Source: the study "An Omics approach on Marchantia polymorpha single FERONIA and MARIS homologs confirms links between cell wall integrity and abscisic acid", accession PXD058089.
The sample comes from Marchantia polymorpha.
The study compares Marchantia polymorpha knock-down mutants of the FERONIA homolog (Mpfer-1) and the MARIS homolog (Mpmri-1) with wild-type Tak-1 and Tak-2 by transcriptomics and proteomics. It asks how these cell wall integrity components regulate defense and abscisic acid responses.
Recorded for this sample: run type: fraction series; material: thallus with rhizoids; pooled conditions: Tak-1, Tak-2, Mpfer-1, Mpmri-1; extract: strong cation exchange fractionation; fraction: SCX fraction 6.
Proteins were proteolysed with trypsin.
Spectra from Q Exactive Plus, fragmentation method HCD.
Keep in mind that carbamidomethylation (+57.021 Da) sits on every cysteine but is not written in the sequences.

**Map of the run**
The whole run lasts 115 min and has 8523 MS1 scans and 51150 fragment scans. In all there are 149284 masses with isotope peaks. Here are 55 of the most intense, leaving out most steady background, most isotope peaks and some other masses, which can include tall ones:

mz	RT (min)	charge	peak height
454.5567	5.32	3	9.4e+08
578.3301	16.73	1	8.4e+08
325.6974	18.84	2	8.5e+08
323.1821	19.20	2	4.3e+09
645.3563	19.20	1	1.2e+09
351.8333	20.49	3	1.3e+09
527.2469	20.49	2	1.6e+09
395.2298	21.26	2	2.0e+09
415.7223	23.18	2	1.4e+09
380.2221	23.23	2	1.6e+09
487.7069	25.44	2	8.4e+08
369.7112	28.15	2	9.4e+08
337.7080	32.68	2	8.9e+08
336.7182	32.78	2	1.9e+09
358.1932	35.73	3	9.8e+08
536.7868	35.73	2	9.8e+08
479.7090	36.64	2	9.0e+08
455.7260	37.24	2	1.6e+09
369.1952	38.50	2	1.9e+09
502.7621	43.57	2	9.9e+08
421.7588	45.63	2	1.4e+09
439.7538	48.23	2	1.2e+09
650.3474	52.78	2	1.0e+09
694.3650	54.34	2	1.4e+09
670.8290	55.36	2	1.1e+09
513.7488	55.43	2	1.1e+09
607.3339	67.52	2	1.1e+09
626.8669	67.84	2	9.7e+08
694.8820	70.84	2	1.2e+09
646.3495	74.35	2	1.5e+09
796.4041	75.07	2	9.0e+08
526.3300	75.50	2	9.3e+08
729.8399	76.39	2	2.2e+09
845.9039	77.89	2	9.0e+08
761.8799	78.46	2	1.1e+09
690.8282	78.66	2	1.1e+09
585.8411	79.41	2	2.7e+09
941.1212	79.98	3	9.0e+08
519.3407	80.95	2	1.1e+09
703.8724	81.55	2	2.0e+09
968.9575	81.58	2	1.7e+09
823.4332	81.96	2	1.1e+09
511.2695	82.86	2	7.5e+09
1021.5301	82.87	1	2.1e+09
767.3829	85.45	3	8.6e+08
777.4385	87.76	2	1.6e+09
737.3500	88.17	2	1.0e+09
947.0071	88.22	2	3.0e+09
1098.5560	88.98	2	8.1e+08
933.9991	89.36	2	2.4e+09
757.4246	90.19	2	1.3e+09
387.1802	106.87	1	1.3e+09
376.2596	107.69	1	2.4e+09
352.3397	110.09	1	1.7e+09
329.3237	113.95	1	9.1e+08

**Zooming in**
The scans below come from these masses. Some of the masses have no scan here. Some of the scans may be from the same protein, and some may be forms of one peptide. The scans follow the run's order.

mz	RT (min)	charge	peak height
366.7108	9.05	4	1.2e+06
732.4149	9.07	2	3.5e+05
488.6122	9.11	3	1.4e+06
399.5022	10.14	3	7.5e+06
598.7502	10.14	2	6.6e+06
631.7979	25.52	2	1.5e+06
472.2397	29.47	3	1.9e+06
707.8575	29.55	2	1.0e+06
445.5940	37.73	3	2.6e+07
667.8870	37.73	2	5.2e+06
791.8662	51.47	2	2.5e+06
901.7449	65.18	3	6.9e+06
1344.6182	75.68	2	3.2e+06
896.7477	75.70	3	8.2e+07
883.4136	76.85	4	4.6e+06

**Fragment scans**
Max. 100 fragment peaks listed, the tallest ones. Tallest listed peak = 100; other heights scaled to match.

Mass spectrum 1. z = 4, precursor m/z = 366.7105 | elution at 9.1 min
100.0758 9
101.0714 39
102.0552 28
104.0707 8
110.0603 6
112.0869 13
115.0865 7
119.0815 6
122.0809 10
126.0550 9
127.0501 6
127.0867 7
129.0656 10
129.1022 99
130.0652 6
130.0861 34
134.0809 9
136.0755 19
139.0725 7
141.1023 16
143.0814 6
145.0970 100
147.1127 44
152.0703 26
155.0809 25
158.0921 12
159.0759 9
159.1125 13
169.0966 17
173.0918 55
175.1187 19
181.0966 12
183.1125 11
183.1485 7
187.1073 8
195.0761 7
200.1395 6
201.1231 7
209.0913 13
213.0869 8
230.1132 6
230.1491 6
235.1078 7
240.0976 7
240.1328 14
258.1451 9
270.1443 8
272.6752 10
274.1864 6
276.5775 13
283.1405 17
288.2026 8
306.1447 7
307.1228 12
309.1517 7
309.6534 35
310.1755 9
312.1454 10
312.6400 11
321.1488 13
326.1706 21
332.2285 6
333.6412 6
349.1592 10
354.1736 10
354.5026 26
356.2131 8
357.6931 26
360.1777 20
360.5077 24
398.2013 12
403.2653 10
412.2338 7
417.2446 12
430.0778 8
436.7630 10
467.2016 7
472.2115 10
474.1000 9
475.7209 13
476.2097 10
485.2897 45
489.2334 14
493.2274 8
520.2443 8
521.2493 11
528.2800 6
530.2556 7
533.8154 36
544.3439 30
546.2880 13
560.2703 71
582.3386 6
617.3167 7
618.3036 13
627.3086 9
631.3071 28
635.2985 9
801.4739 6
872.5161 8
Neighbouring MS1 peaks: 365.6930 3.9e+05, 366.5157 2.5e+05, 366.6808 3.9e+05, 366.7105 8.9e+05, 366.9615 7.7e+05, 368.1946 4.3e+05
What each peak is: 145.0970 is a2 | 129.1022 is y1-H2O | 173.0918 is b2 | 485.2897 is y9(2+) | 147.1127 is y1 | 101.0714 is imm(Q) | 533.8154 is y10(2+) | 130.0861 is y1-NH3 | 544.3439 is y5 | 102.0552 is imm(E) | 155.0809 is b2-H2O | 283.1405 is b3-H2O | 398.2013 is b4 | 272.6752 is y5(2+) | 436.7630 is y8(2+) | 270.1443 is internal PAT | 872.5161 is y8 | 356.2131 is y10(3+) | 801.4739 is y7 | 582.3386 is y11(2+)
Call: ATQPPPAEKPATKK (very strong, 99%)

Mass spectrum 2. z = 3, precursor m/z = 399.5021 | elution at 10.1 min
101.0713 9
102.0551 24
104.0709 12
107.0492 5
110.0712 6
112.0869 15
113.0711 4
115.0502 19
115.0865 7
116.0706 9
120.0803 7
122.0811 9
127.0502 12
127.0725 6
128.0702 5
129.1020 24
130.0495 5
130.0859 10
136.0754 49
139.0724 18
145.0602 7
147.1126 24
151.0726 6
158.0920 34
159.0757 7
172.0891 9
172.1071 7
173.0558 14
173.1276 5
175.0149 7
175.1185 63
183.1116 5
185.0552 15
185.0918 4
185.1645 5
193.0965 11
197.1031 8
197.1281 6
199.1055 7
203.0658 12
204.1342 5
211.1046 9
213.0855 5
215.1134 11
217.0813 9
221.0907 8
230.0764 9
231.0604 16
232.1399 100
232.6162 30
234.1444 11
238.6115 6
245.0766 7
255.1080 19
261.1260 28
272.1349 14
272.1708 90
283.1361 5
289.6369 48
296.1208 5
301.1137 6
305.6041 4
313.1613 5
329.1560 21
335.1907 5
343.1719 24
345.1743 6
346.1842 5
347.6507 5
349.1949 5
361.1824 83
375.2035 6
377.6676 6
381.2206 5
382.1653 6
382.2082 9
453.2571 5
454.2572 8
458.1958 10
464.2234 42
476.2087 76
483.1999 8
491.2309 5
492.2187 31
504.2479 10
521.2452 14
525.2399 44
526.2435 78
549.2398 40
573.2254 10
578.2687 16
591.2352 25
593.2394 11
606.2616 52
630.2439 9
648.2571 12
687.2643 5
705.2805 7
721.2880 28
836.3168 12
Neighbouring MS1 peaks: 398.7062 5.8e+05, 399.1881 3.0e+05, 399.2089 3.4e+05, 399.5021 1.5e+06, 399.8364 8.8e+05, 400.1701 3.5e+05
What each peak is: 232.1399 is y2 | 361.1824 is y3 | 476.2087 is y4 | 175.1185 is y1 | 606.2616 is b6 | 136.0754 is imm(Y) | 464.2234 is a4 | 549.2398 is b5 | 158.0920 is y1-NH3 | 492.2187 is b4 | 721.2880 is b7 | 591.2352 is y5 | 343.1719 is y3-H2O | 102.0551 is imm(E) | 329.1560 is b3 | 255.1080 is b2-NH3 | 115.0502 is internal GG | 231.0604 is internal DD | 578.2687 is a6 | 112.0869 is imm(R-NH3) | 521.2452 is a5 | 173.0558 is internal GD | 272.1349 is b2 | 836.3168 is b8 | 648.2571 is y6 | 203.0658 is internal DD-CO | 215.1134 is y2-NH3 | 193.0965 is internal GY-CO | 458.1958 is y4-H2O | 573.2254 is y5-H2O | 217.0813 is internal DE-CO | 630.2439 is y6-H2O | 172.0891 is y3-H2O(2+) | 230.0764 is internal GGD | 221.0907 is internal GY | 145.0602 is internal GD-CO | 705.2805 is y7 | 245.0766 is internal DE | 687.2643 is y7-H2O | 296.1208 is y5(2+)
Call: DRGYGGDDEGR (very strong, 99%)

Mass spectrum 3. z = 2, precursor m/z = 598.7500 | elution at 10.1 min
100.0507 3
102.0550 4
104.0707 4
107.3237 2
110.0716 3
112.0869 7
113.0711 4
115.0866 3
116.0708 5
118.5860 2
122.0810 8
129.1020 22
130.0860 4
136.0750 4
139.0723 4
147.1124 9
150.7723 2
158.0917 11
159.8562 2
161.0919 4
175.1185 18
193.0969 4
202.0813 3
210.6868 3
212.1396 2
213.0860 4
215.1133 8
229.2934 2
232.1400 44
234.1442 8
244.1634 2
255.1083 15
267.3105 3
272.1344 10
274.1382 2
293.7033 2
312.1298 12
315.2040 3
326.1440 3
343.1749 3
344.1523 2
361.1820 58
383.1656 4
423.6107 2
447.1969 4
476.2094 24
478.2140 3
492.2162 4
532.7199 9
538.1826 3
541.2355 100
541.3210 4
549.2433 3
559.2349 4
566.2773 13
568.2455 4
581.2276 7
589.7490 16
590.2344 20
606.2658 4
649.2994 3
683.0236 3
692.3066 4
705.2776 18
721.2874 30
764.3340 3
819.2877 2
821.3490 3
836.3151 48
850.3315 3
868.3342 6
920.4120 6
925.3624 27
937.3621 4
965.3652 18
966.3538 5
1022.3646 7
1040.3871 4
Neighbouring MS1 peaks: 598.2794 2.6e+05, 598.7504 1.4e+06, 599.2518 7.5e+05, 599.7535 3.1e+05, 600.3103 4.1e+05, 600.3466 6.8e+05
The same neutral mass as scan 2, in a different charge state and at about the same time. The peaks in common include scan 2's b6, b7, b8, y1, y2, y3, y4 and y7.
What each peak is: 541.2355 is y10(2+) | 361.1820 is y3 | 836.3151 is b8 | 232.1400 is y2 | 721.2874 is b7 | 925.3624 is y9 | 476.2094 is y4 | 590.2344 is precursor-NH3(2+) | 175.1185 is y1 | 965.3652 is b9 | 705.2776 is y7 | 589.7490 is precursor-H2O(2+) | 255.1083 is b2-NH3 | 312.1298 is b3-NH3 | 158.0917 is y1-NH3 | 272.1344 is b2 | 532.7199 is y10-NH3(2+) | 215.1133 is y2-NH3 | 112.0869 is imm(R-NH3) | 868.3342 is y8 | 102.0550 is imm(E) | 937.3621 is a9 | 136.0750 is imm(Y) | 606.2658 is b6 | 492.2162 is b4 | 850.3315 is y8-H2O | 343.1749 is y3-H2O | 549.2433 is b5 | 819.2877 is b8-NH3 | 344.1523 is y3-NH3
Call: DRGYGGDDEGR (very strong, 99%)

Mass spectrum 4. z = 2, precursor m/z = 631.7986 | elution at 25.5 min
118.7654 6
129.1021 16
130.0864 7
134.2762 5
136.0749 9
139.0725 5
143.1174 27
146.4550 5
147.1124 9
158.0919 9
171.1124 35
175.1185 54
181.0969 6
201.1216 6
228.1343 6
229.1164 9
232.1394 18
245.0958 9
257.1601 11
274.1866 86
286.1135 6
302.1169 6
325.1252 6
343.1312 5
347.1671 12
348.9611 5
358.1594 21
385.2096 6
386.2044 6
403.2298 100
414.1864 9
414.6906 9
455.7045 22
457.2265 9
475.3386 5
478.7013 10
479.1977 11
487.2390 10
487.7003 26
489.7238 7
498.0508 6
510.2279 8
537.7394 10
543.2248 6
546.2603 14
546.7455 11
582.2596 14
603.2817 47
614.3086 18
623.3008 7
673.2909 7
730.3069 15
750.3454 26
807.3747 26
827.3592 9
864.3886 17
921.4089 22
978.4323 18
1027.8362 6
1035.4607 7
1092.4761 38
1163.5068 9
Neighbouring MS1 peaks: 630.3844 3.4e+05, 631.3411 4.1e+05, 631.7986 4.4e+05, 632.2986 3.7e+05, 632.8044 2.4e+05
What each peak is: 175.1185 is y1 | 603.2817 is y6 | 1092.4761 is y13 | 171.1124 is b2 | 143.1174 is a2 | 807.3747 is y8 | 750.3454 is y7 | 921.4089 is y10 | 978.4323 is y11 | 864.3886 is y9 | 582.2596 is y14(2+) | 546.2603 is y5 | 546.7455 is y13(2+) | 537.7394 is y13-H2O(2+) | 158.0919 is y1-NH3 | 1163.5068 is y14 | 489.7238 is y11(2+) | 1035.4607 is y12 | 228.1343 is b3
Call: VAGGGGGGFGGANER (very strong, 99%)

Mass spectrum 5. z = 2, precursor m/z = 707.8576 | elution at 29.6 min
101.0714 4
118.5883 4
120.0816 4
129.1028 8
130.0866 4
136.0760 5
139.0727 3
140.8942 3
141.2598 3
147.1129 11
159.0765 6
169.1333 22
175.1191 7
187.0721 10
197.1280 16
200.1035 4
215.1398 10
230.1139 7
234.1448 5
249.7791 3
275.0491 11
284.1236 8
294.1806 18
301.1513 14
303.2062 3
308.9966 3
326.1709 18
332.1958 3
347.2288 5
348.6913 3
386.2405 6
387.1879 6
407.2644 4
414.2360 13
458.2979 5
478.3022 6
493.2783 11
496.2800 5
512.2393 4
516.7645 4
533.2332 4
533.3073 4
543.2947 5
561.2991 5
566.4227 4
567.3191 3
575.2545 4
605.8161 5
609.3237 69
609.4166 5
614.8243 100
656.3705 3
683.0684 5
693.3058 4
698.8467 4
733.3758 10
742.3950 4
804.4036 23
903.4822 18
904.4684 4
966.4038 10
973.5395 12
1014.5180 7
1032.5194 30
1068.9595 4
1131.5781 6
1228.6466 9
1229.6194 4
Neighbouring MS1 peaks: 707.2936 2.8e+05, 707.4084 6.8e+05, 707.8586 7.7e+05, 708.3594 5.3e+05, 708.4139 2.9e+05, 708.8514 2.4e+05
What each peak is: 614.8243 is y11(2+) | 1032.5194 is y9 | 804.4036 is y7 | 169.1333 is internal PV-CO | 903.4822 is y8 | 326.1709 is internal EPV | 197.1280 is internal PV | 147.1129 is y1 | 733.3758 is y6 | 187.0721 is b2 | 1228.6466 is y11 | 284.1236 is b3 | 129.1028 is y1-H2O | 1014.5180 is y9-H2O | 159.0765 is a2 | 1131.5781 is y10 | 387.1879 is y3-H2O | 605.8161 is y11-H2O(2+) | 496.2800 is internal PVEVA | 516.7645 is y9(2+) | 130.0866 is y1-NH3 | 698.8467 is precursor-H2O(2+) | 512.2393 is b5
Call: GEPVEVAAKEEEK (very strong, 99%)

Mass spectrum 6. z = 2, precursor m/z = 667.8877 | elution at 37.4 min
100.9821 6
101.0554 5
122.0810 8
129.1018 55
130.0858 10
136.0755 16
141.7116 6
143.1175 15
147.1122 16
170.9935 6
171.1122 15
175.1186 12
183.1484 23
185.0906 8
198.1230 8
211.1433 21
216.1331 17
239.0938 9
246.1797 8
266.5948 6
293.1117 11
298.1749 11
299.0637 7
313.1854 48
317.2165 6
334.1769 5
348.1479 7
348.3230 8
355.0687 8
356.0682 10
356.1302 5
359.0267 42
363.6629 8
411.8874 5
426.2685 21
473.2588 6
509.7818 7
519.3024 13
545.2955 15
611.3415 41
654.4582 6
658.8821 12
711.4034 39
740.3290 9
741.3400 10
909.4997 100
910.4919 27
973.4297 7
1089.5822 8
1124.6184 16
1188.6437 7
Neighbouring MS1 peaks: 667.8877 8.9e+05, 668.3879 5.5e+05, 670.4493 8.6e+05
What each peak is: 909.4997 is y9 | 129.1018 is y1-H2O | 313.1854 is internal PSK | 611.3415 is y12(2+) | 711.4034 is y7 | 183.1484 is a2 | 426.2685 is b4 | 211.1433 is b2 | 216.1331 is internal SK | 1124.6184 is y11 | 147.1122 is y1 | 143.1175 is internal AV-CO | 545.2955 is b11(2+) | 171.1122 is internal AV | 519.3024 is y10(2+) | 658.8821 is precursor-H2O(2+) | 298.1749 is b3 | 130.0858 is y1-NH3 | 185.0906 is internal PS | 246.1797 is y2 | 1089.5822 is b11 | 198.1230 is internal SK-H2O | 509.7818 is b10(2+) | 1188.6437 is b12 | 317.2165 is y3
Call: LPSKPTPPAEAVK (very strong, 99%)

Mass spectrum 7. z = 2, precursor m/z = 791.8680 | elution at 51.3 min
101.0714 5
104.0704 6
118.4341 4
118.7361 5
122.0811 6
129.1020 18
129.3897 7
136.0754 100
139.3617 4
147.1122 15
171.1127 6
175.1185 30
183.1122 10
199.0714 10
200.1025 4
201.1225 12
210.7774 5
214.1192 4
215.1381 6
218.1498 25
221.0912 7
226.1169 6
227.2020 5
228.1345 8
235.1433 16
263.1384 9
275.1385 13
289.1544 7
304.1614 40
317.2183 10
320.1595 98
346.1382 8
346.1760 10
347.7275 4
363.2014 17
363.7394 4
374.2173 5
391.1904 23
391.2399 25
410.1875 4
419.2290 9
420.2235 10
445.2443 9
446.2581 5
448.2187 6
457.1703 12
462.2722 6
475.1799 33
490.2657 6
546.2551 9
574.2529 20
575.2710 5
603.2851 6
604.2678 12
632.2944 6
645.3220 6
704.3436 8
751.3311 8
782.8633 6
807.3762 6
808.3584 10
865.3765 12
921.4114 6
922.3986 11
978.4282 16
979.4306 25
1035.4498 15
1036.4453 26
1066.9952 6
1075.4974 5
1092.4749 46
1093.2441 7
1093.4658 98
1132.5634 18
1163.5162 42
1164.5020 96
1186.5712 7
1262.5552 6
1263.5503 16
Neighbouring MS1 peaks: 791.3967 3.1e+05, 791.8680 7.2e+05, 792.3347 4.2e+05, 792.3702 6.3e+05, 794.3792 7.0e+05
What each peak is: 136.0754 is imm(Y) | 1093.4658 is y13 | 320.1595 is b3 | 1164.5020 is y14 | 304.1614 is y2 | 175.1185 is y1 | 1036.4453 is y12 | 979.4306 is y11 | 129.1020 is a2 | 235.1433 is internal YV-CO | 604.2678 is y6 | 865.3765 is y9 | 922.3986 is y10 | 808.3584 is y8 | 263.1384 is internal YV | 419.2290 is b4 | 228.1345 is internal VAG | 751.3311 is y7 | 221.0912 is internal GY | 782.8633 is precursor-H2O(2+) | 632.2944 is y15(2+) | 462.2722 is a5 | 1262.5552 is b16-NH3 | 490.2657 is b5 | 171.1127 is internal VA | 1075.4974 is b14-H2O
Call: VGYVAGGGGGGFGGAN[+0.9840]ER (very strong, 98%)

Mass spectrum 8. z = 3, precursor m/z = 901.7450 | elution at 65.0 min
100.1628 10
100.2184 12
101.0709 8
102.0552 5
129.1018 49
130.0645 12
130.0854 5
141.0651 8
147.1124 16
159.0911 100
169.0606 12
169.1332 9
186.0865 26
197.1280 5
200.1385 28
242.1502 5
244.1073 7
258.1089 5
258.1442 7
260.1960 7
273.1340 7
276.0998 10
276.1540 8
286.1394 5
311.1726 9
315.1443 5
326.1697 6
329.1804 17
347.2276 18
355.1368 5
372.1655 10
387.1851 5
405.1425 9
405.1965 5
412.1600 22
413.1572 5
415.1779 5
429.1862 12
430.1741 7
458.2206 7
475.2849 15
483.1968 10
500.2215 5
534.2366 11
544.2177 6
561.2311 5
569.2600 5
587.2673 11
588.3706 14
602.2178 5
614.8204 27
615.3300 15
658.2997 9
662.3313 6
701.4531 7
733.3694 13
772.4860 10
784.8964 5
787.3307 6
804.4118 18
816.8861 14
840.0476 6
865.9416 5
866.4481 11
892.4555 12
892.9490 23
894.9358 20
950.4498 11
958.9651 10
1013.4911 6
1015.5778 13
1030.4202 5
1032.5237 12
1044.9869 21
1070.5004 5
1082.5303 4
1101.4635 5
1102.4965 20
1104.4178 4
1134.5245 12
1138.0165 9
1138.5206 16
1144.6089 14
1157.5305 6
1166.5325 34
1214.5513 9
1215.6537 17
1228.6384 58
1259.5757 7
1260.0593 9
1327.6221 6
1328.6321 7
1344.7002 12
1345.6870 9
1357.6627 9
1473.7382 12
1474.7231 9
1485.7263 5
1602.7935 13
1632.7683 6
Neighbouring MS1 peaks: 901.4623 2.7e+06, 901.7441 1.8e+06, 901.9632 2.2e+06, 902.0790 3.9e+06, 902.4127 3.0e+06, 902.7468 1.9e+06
What each peak is: 159.0911 is imm(W) | 1228.6384 is y11 | 129.1018 is y1-H2O | 1166.5325 is y22(2+) | 200.1385 is internal AK | 614.8204 is y11(2+) | 186.0865 is b2 | 412.1600 is b4-NH3 | 1044.9869 is y19(2+) | 1102.4965 is y20(2+) | 894.9358 is y16(2+) | 804.4118 is y7 | 329.1804 is internal AKE | 147.1124 is y1 | 1138.5206 is y21(2+) isotope | 816.8861 is y14(2+) | 733.3694 is y6 | 1032.5237 is y9 | 429.1862 is b4 | 169.0606 is b2-NH3 | 1134.5245 is y22-CH4SO(2+) | 950.4498 is y17-NH3(2+) | 534.2366 is y4 | 958.9651 is y17(2+) | 276.0998 is internal M[+15.9949]Q | 372.1655 is b3 | 483.1968 is b5-NH3 | 311.1726 is internal AKE-H2O | 1214.5513 is b23(2+) | 1138.0165 is y21(2+) | 169.1332 is internal PV-CO | 405.1425 is internal M[+15.9949]QE | 1357.6627 is y12 | 101.0709 is imm(Q) | 276.1540 is y2 | 1259.5757 is y23(2+) | 458.2206 is internal AKEE | 258.1442 is y2-H2O | 244.1073 is internal WG | 326.1697 is internal EPV | 1157.5305 is y22-H2O(2+) | 662.3313 is y5 | 1632.7683 is y14 | 840.0476 is y23(3+) | 387.1851 is y3-H2O | 405.1965 is y3 | 1070.5004 is y20-CH4SO(2+) | 258.1089 is internal QE | 197.1280 is internal PV | 355.1368 is b3-NH3 | 242.1502 is internal VAA | 102.0552 is imm(E) | 130.0854 is y1-NH3 | 500.2215 is b5 | 315.1443 is internal WGA | 1485.7263 is y13
Call: ANWGADGDQGVM[+15.9949]QEPVEVAAKEEEK (very strong, 99%)

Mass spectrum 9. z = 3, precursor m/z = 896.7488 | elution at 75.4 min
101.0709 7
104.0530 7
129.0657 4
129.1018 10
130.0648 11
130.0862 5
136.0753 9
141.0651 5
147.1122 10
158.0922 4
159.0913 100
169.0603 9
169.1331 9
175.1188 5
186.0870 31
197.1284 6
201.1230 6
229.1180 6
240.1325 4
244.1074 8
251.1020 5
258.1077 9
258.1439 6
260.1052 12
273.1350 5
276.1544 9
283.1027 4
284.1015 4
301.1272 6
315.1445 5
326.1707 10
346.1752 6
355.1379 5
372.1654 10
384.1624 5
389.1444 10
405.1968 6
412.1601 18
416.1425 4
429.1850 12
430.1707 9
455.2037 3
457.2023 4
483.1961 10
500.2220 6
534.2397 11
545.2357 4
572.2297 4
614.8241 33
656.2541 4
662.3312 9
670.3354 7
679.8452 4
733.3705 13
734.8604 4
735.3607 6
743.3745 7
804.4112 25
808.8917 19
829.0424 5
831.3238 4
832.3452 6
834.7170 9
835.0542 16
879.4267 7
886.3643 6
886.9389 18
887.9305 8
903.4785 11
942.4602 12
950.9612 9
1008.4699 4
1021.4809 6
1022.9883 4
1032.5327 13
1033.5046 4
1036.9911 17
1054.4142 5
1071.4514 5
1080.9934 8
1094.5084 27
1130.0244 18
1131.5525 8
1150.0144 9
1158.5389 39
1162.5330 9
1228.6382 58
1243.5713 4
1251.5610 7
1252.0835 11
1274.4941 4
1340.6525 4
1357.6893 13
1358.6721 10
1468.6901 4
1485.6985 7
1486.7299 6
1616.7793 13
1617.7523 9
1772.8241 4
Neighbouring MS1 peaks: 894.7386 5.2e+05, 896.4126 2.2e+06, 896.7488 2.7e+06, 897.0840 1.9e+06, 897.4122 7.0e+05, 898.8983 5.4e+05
What each peak is: 159.0913 is imm(W) | 1228.6382 is y11 | 1158.5389 is y22(2+) | 614.8241 is y11(2+) | 186.0870 is b2 | 1094.5084 is y20(2+) | 804.4112 is y7 | 808.8917 is y14(2+) | 886.9389 is y16(2+) | 1130.0244 is y21(2+) | 412.1601 is b4-NH3 | 1036.9911 is y19(2+) | 835.0542 is y23(3+) isotope | 1357.6893 is y12 | 733.3705 is y6 | 1616.7793 is y14 | 260.1052 is internal MQ | 942.4602 is y17-NH3(2+) | 429.1850 is b4 | 903.4785 is y8 | 534.2397 is y4 | 372.1654 is b3 | 483.1961 is b5-NH3 | 326.1707 is internal EPV | 129.1018 is y1-H2O | 147.1122 is y1 | 169.0603 is b2-NH3 | 1150.0144 is y22-NH3(2+) | 258.1077 is internal QE | 430.1707 is internal WGAD | 662.3312 is y5 | 834.7170 is y23(3+) | 950.9612 is y17(2+) | 169.1331 is internal PV-CO | 276.1544 is y2 | 244.1074 is internal WG | 104.0530 is imm(M) | 743.3745 is y13(2+) | 1251.5610 is y23(2+) | 101.0709 is imm(Q) | 670.3354 is y12-H2O(2+) | 258.1439 is y2-H2O | 405.1968 is y3 | 197.1284 is internal PV | 500.2220 is b5 | 301.1272 is internal NW | 201.1230 is internal VE-CO | 229.1180 is internal VE | 735.3607 is y13-NH3(2+) isotope | 315.1445 is internal WGA | 1054.4142 is b11-NH3 | 355.1379 is b3-NH3 | 130.0862 is y1-NH3 | 273.1350 is internal NW-CO | 1071.4514 is b11 | 1008.4699 is y18(2+) | 734.8604 is y13-NH3(2+) | 158.0922 is a2 | 1340.6525 is y12-NH3 | 416.1425 is internal DGDQ | 129.0657 is internal GA
Call: ANWGADGDQGVMQEPVEVAAKEEEK picked at isotope +1 (very strong, 99%)

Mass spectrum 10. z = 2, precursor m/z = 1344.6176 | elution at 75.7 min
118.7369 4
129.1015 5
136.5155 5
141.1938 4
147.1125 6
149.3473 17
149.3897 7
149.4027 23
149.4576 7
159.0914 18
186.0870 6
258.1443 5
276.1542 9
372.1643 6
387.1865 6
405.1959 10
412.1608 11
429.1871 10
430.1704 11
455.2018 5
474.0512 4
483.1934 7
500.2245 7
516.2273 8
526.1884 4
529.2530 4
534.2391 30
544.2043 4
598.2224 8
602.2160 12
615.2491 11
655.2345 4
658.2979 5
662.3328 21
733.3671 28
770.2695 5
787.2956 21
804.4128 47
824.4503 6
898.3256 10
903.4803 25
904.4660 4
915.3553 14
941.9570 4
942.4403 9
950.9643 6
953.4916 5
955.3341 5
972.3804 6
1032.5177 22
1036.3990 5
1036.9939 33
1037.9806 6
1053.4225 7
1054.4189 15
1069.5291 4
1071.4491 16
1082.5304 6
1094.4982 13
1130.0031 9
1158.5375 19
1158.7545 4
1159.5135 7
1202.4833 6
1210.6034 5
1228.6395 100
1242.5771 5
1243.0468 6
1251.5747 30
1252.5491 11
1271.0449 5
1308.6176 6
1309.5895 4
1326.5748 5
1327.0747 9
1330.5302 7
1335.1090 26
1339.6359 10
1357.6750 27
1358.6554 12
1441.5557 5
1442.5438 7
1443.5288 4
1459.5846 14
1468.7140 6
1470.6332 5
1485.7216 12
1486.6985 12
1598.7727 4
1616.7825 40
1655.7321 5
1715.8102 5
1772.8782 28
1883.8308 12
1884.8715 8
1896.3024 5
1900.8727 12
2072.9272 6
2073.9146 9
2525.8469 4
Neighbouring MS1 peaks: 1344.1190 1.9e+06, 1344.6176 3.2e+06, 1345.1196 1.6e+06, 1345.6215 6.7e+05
What each peak is: 1228.6395 is y11 | 804.4128 is y7 | 1616.7825 is y14 | 1036.9939 is y19(2+) | 534.2391 is y4 | 1251.5747 is y23(2+) | 733.3671 is y6 | 1772.8782 is y16 | 1357.6750 is y12 | 1335.1090 is precursor-H2O(2+) | 903.4803 is y8 | 1032.5177 is y9 | 787.2956 is b8 | 662.3328 is y5 | 1158.5375 is y22(2+) | 159.0914 is imm(W) | 1071.4491 is b11 | 1054.4189 is b11-NH3 | 1459.5846 is b14 | 915.3553 is b9 | 1094.4982 is y20(2+) | 1883.8308 is b18 | 1485.7216 is y13 | 412.1608 is b4-NH3 | 430.1704 is internal WGAD | 615.2491 is b6 | 429.1871 is b4 | 405.1959 is y3 | 898.3256 is b9-NH3 | 942.4403 is y17-NH3(2+) | 276.1542 is y2 | 598.2224 is b6-NH3 | 516.2273 is y4-H2O | 1442.5438 is b14-NH3 | 500.2245 is b5 | 1053.4225 is b11-H2O | 483.1934 is b5-NH3 | 1330.5302 is b13 | 1468.7140 is y13-NH3 | 372.1643 is b3 | 387.1865 is y3-H2O | 950.9643 is y17(2+) | 1308.6176 is y24(2+) | 972.3804 is b10 | 1243.0468 is y23-NH3(2+) | 1202.4833 is b12 | 186.0870 is b2 | 147.1125 is y1 | 258.1443 is y2-H2O | 770.2695 is b8-NH3 | 1271.0449 is b24(2+) | 129.1015 is y1-H2O | 1242.5771 is y23-H2O(2+) | 1441.5557 is b14-H2O | 1655.7321 is b16 | 1598.7727 is y14-H2O | 655.2345 is b7-NH3 | 941.9570 is y17-H2O(2+)
Call: ANWGADGDQGVMQEPVEVAAKEEEK picked at isotope +1 (very strong, 99%)

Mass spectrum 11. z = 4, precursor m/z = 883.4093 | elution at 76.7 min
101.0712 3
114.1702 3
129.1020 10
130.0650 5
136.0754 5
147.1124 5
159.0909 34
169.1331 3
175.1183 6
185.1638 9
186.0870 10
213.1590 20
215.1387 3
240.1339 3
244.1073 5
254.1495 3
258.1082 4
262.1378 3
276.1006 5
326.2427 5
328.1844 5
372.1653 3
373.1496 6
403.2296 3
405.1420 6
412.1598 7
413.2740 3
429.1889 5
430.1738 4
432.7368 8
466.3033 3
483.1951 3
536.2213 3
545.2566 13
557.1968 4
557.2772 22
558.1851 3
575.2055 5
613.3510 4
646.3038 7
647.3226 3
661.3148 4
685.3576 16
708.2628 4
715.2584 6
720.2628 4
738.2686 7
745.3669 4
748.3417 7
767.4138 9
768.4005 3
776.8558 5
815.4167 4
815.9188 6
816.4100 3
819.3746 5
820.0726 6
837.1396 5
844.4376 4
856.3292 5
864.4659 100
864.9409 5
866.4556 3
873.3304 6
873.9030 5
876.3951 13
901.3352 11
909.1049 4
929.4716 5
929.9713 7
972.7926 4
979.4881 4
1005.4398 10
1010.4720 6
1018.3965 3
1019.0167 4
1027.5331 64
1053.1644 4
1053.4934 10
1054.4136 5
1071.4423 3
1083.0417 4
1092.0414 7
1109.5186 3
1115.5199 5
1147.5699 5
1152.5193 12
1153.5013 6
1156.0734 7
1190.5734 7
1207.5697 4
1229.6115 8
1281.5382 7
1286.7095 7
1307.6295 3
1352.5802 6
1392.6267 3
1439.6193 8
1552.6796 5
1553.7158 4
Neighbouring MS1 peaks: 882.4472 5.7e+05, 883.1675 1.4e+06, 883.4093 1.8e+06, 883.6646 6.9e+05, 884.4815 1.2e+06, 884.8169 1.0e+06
What each peak is: 1027.5331 is y19(2+) | 159.0909 is imm(W) | 685.3576 is y19(3+) | 545.2566 is y5 | 1053.4934 is y30(3+) isotope | 186.0870 is b2 | 129.1020 is y1-H2O | 1229.6115 is y22(2+) | 1092.0414 is y20(2+) | 929.9713 is y17(2+) isotope | 646.3038 is y6 | 1156.0734 is y21(2+) | 412.1598 is b4-NH3 | 820.0726 is y22(3+) | 1010.4720 is y28(3+) | 815.9188 is y15(2+) isotope | 405.1420 is internal M[+15.9949]QE | 147.1124 is y1 | 1147.5699 is y21-NH3(2+) | 429.1889 is b4 | 328.1844 is internal VEV | 864.9409 is y16(2+) | 1054.4136 is b11-NH3 | 929.4716 is y17(2+) | 430.1738 is internal WGAD | 815.4167 is y15(2+) | 1083.0417 is y20-H2O(2+) | 844.4376 is y8 | 1053.1644 is y30(3+) | 745.3669 is y7 | 1019.0167 is y19-NH3(2+) | 101.0712 is imm(Q) | 372.1653 is b3 | 1392.6267 is b26(2+) | 1307.6295 is y24(2+) | 1071.4423 is b11 | 262.1378 is y2 | 483.1951 is b5-NH3
Call: ANWGADGDQGVM[+15.9949]QEPVEVAAKEEEKVVTPGEDK picked at isotope +2 (moderate, 65%) / AN[+0.9840]WGADGDQGVM[+15.9949]QEPVEVAAKEEEKVVTPGEDK picked at isotope +1 (very weak, 10%) / ANWGADGDQ[+0.9840]GVM[+15.9949]QEPVEVAAKEEEKVVTPGEDK picked at isotope +1 (very weak, 10%)

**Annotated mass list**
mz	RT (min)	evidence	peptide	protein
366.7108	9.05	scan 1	ATQPPPAEKPATKK	Hyaluronan/mRNA-binding protein domain-containing protein (A0AAF6B6A8)
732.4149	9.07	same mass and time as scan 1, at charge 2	ATQPPPAEKPATKK	Hyaluronan/mRNA-binding protein domain-containing protein (A0AAF6B6A8)
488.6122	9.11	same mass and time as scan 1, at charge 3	ATQPPPAEKPATKK	Hyaluronan/mRNA-binding protein domain-containing protein (A0AAF6B6A8)
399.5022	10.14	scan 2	DRGYGGDDEGR	Hyaluronan/mRNA-binding protein domain-containing protein (A0AAF6B6A8)
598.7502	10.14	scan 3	DRGYGGDDEGR	Hyaluronan/mRNA-binding protein domain-containing protein (A0AAF6B6A8)
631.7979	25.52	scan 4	VAGGGGGGFGGANER	Hyaluronan/mRNA-binding protein domain-containing protein (A0AAF6B6A8)
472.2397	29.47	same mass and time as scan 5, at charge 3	GEPVEVAAKEEEK	a variant or close relative of Hyaluronan/mRNA-binding protein domain-containing protein (A0AAF6B6A8)
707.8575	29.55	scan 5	GEPVEVAAKEEEK	a variant or close relative of Hyaluronan/mRNA-binding protein domain-containing protein (A0AAF6B6A8)
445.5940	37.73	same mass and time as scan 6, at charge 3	LPSKPTPPAEAVK	Hyaluronan/mRNA-binding protein domain-containing protein (A0AAF6B6A8)
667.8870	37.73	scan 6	LPSKPTPPAEAVK	Hyaluronan/mRNA-binding protein domain-containing protein (A0AAF6B6A8)
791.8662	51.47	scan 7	VGYVAGGGGGGFGGAN[+0.9840]ER	Hyaluronan/mRNA-binding protein domain-containing protein (A0AAF6B6A8)
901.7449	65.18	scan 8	ANWGADGDQGVM[+15.9949]QEPVEVAAKEEEK	Hyaluronan/mRNA-binding protein domain-containing protein (A0AAF6B6A8)
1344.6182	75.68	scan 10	ANWGADGDQGVMQEPVEVAAKEEEK picked at isotope +1	Hyaluronan/mRNA-binding protein domain-containing protein (A0AAF6B6A8)
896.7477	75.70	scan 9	ANWGADGDQGVMQEPVEVAAKEEEK picked at isotope +1	Hyaluronan/mRNA-binding protein domain-containing protein (A0AAF6B6A8)
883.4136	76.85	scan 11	ANWGADGDQGVM[+15.9949]QEPVEVAAKEEEKVVTPGEDK picked at isotope +2 (uncertain)	Hyaluronan/mRNA-binding protein domain-containing protein (A0AAF6B6A8)

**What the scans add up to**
- Scans 1, 2, 3, 4, 5, 6, 7, 8, 9, 10 and 11: 8 peptides of Hyaluronan/mRNA-binding protein domain-containing protein (Mp_4g04410, A0AAF6B6A8) or of its close relatives.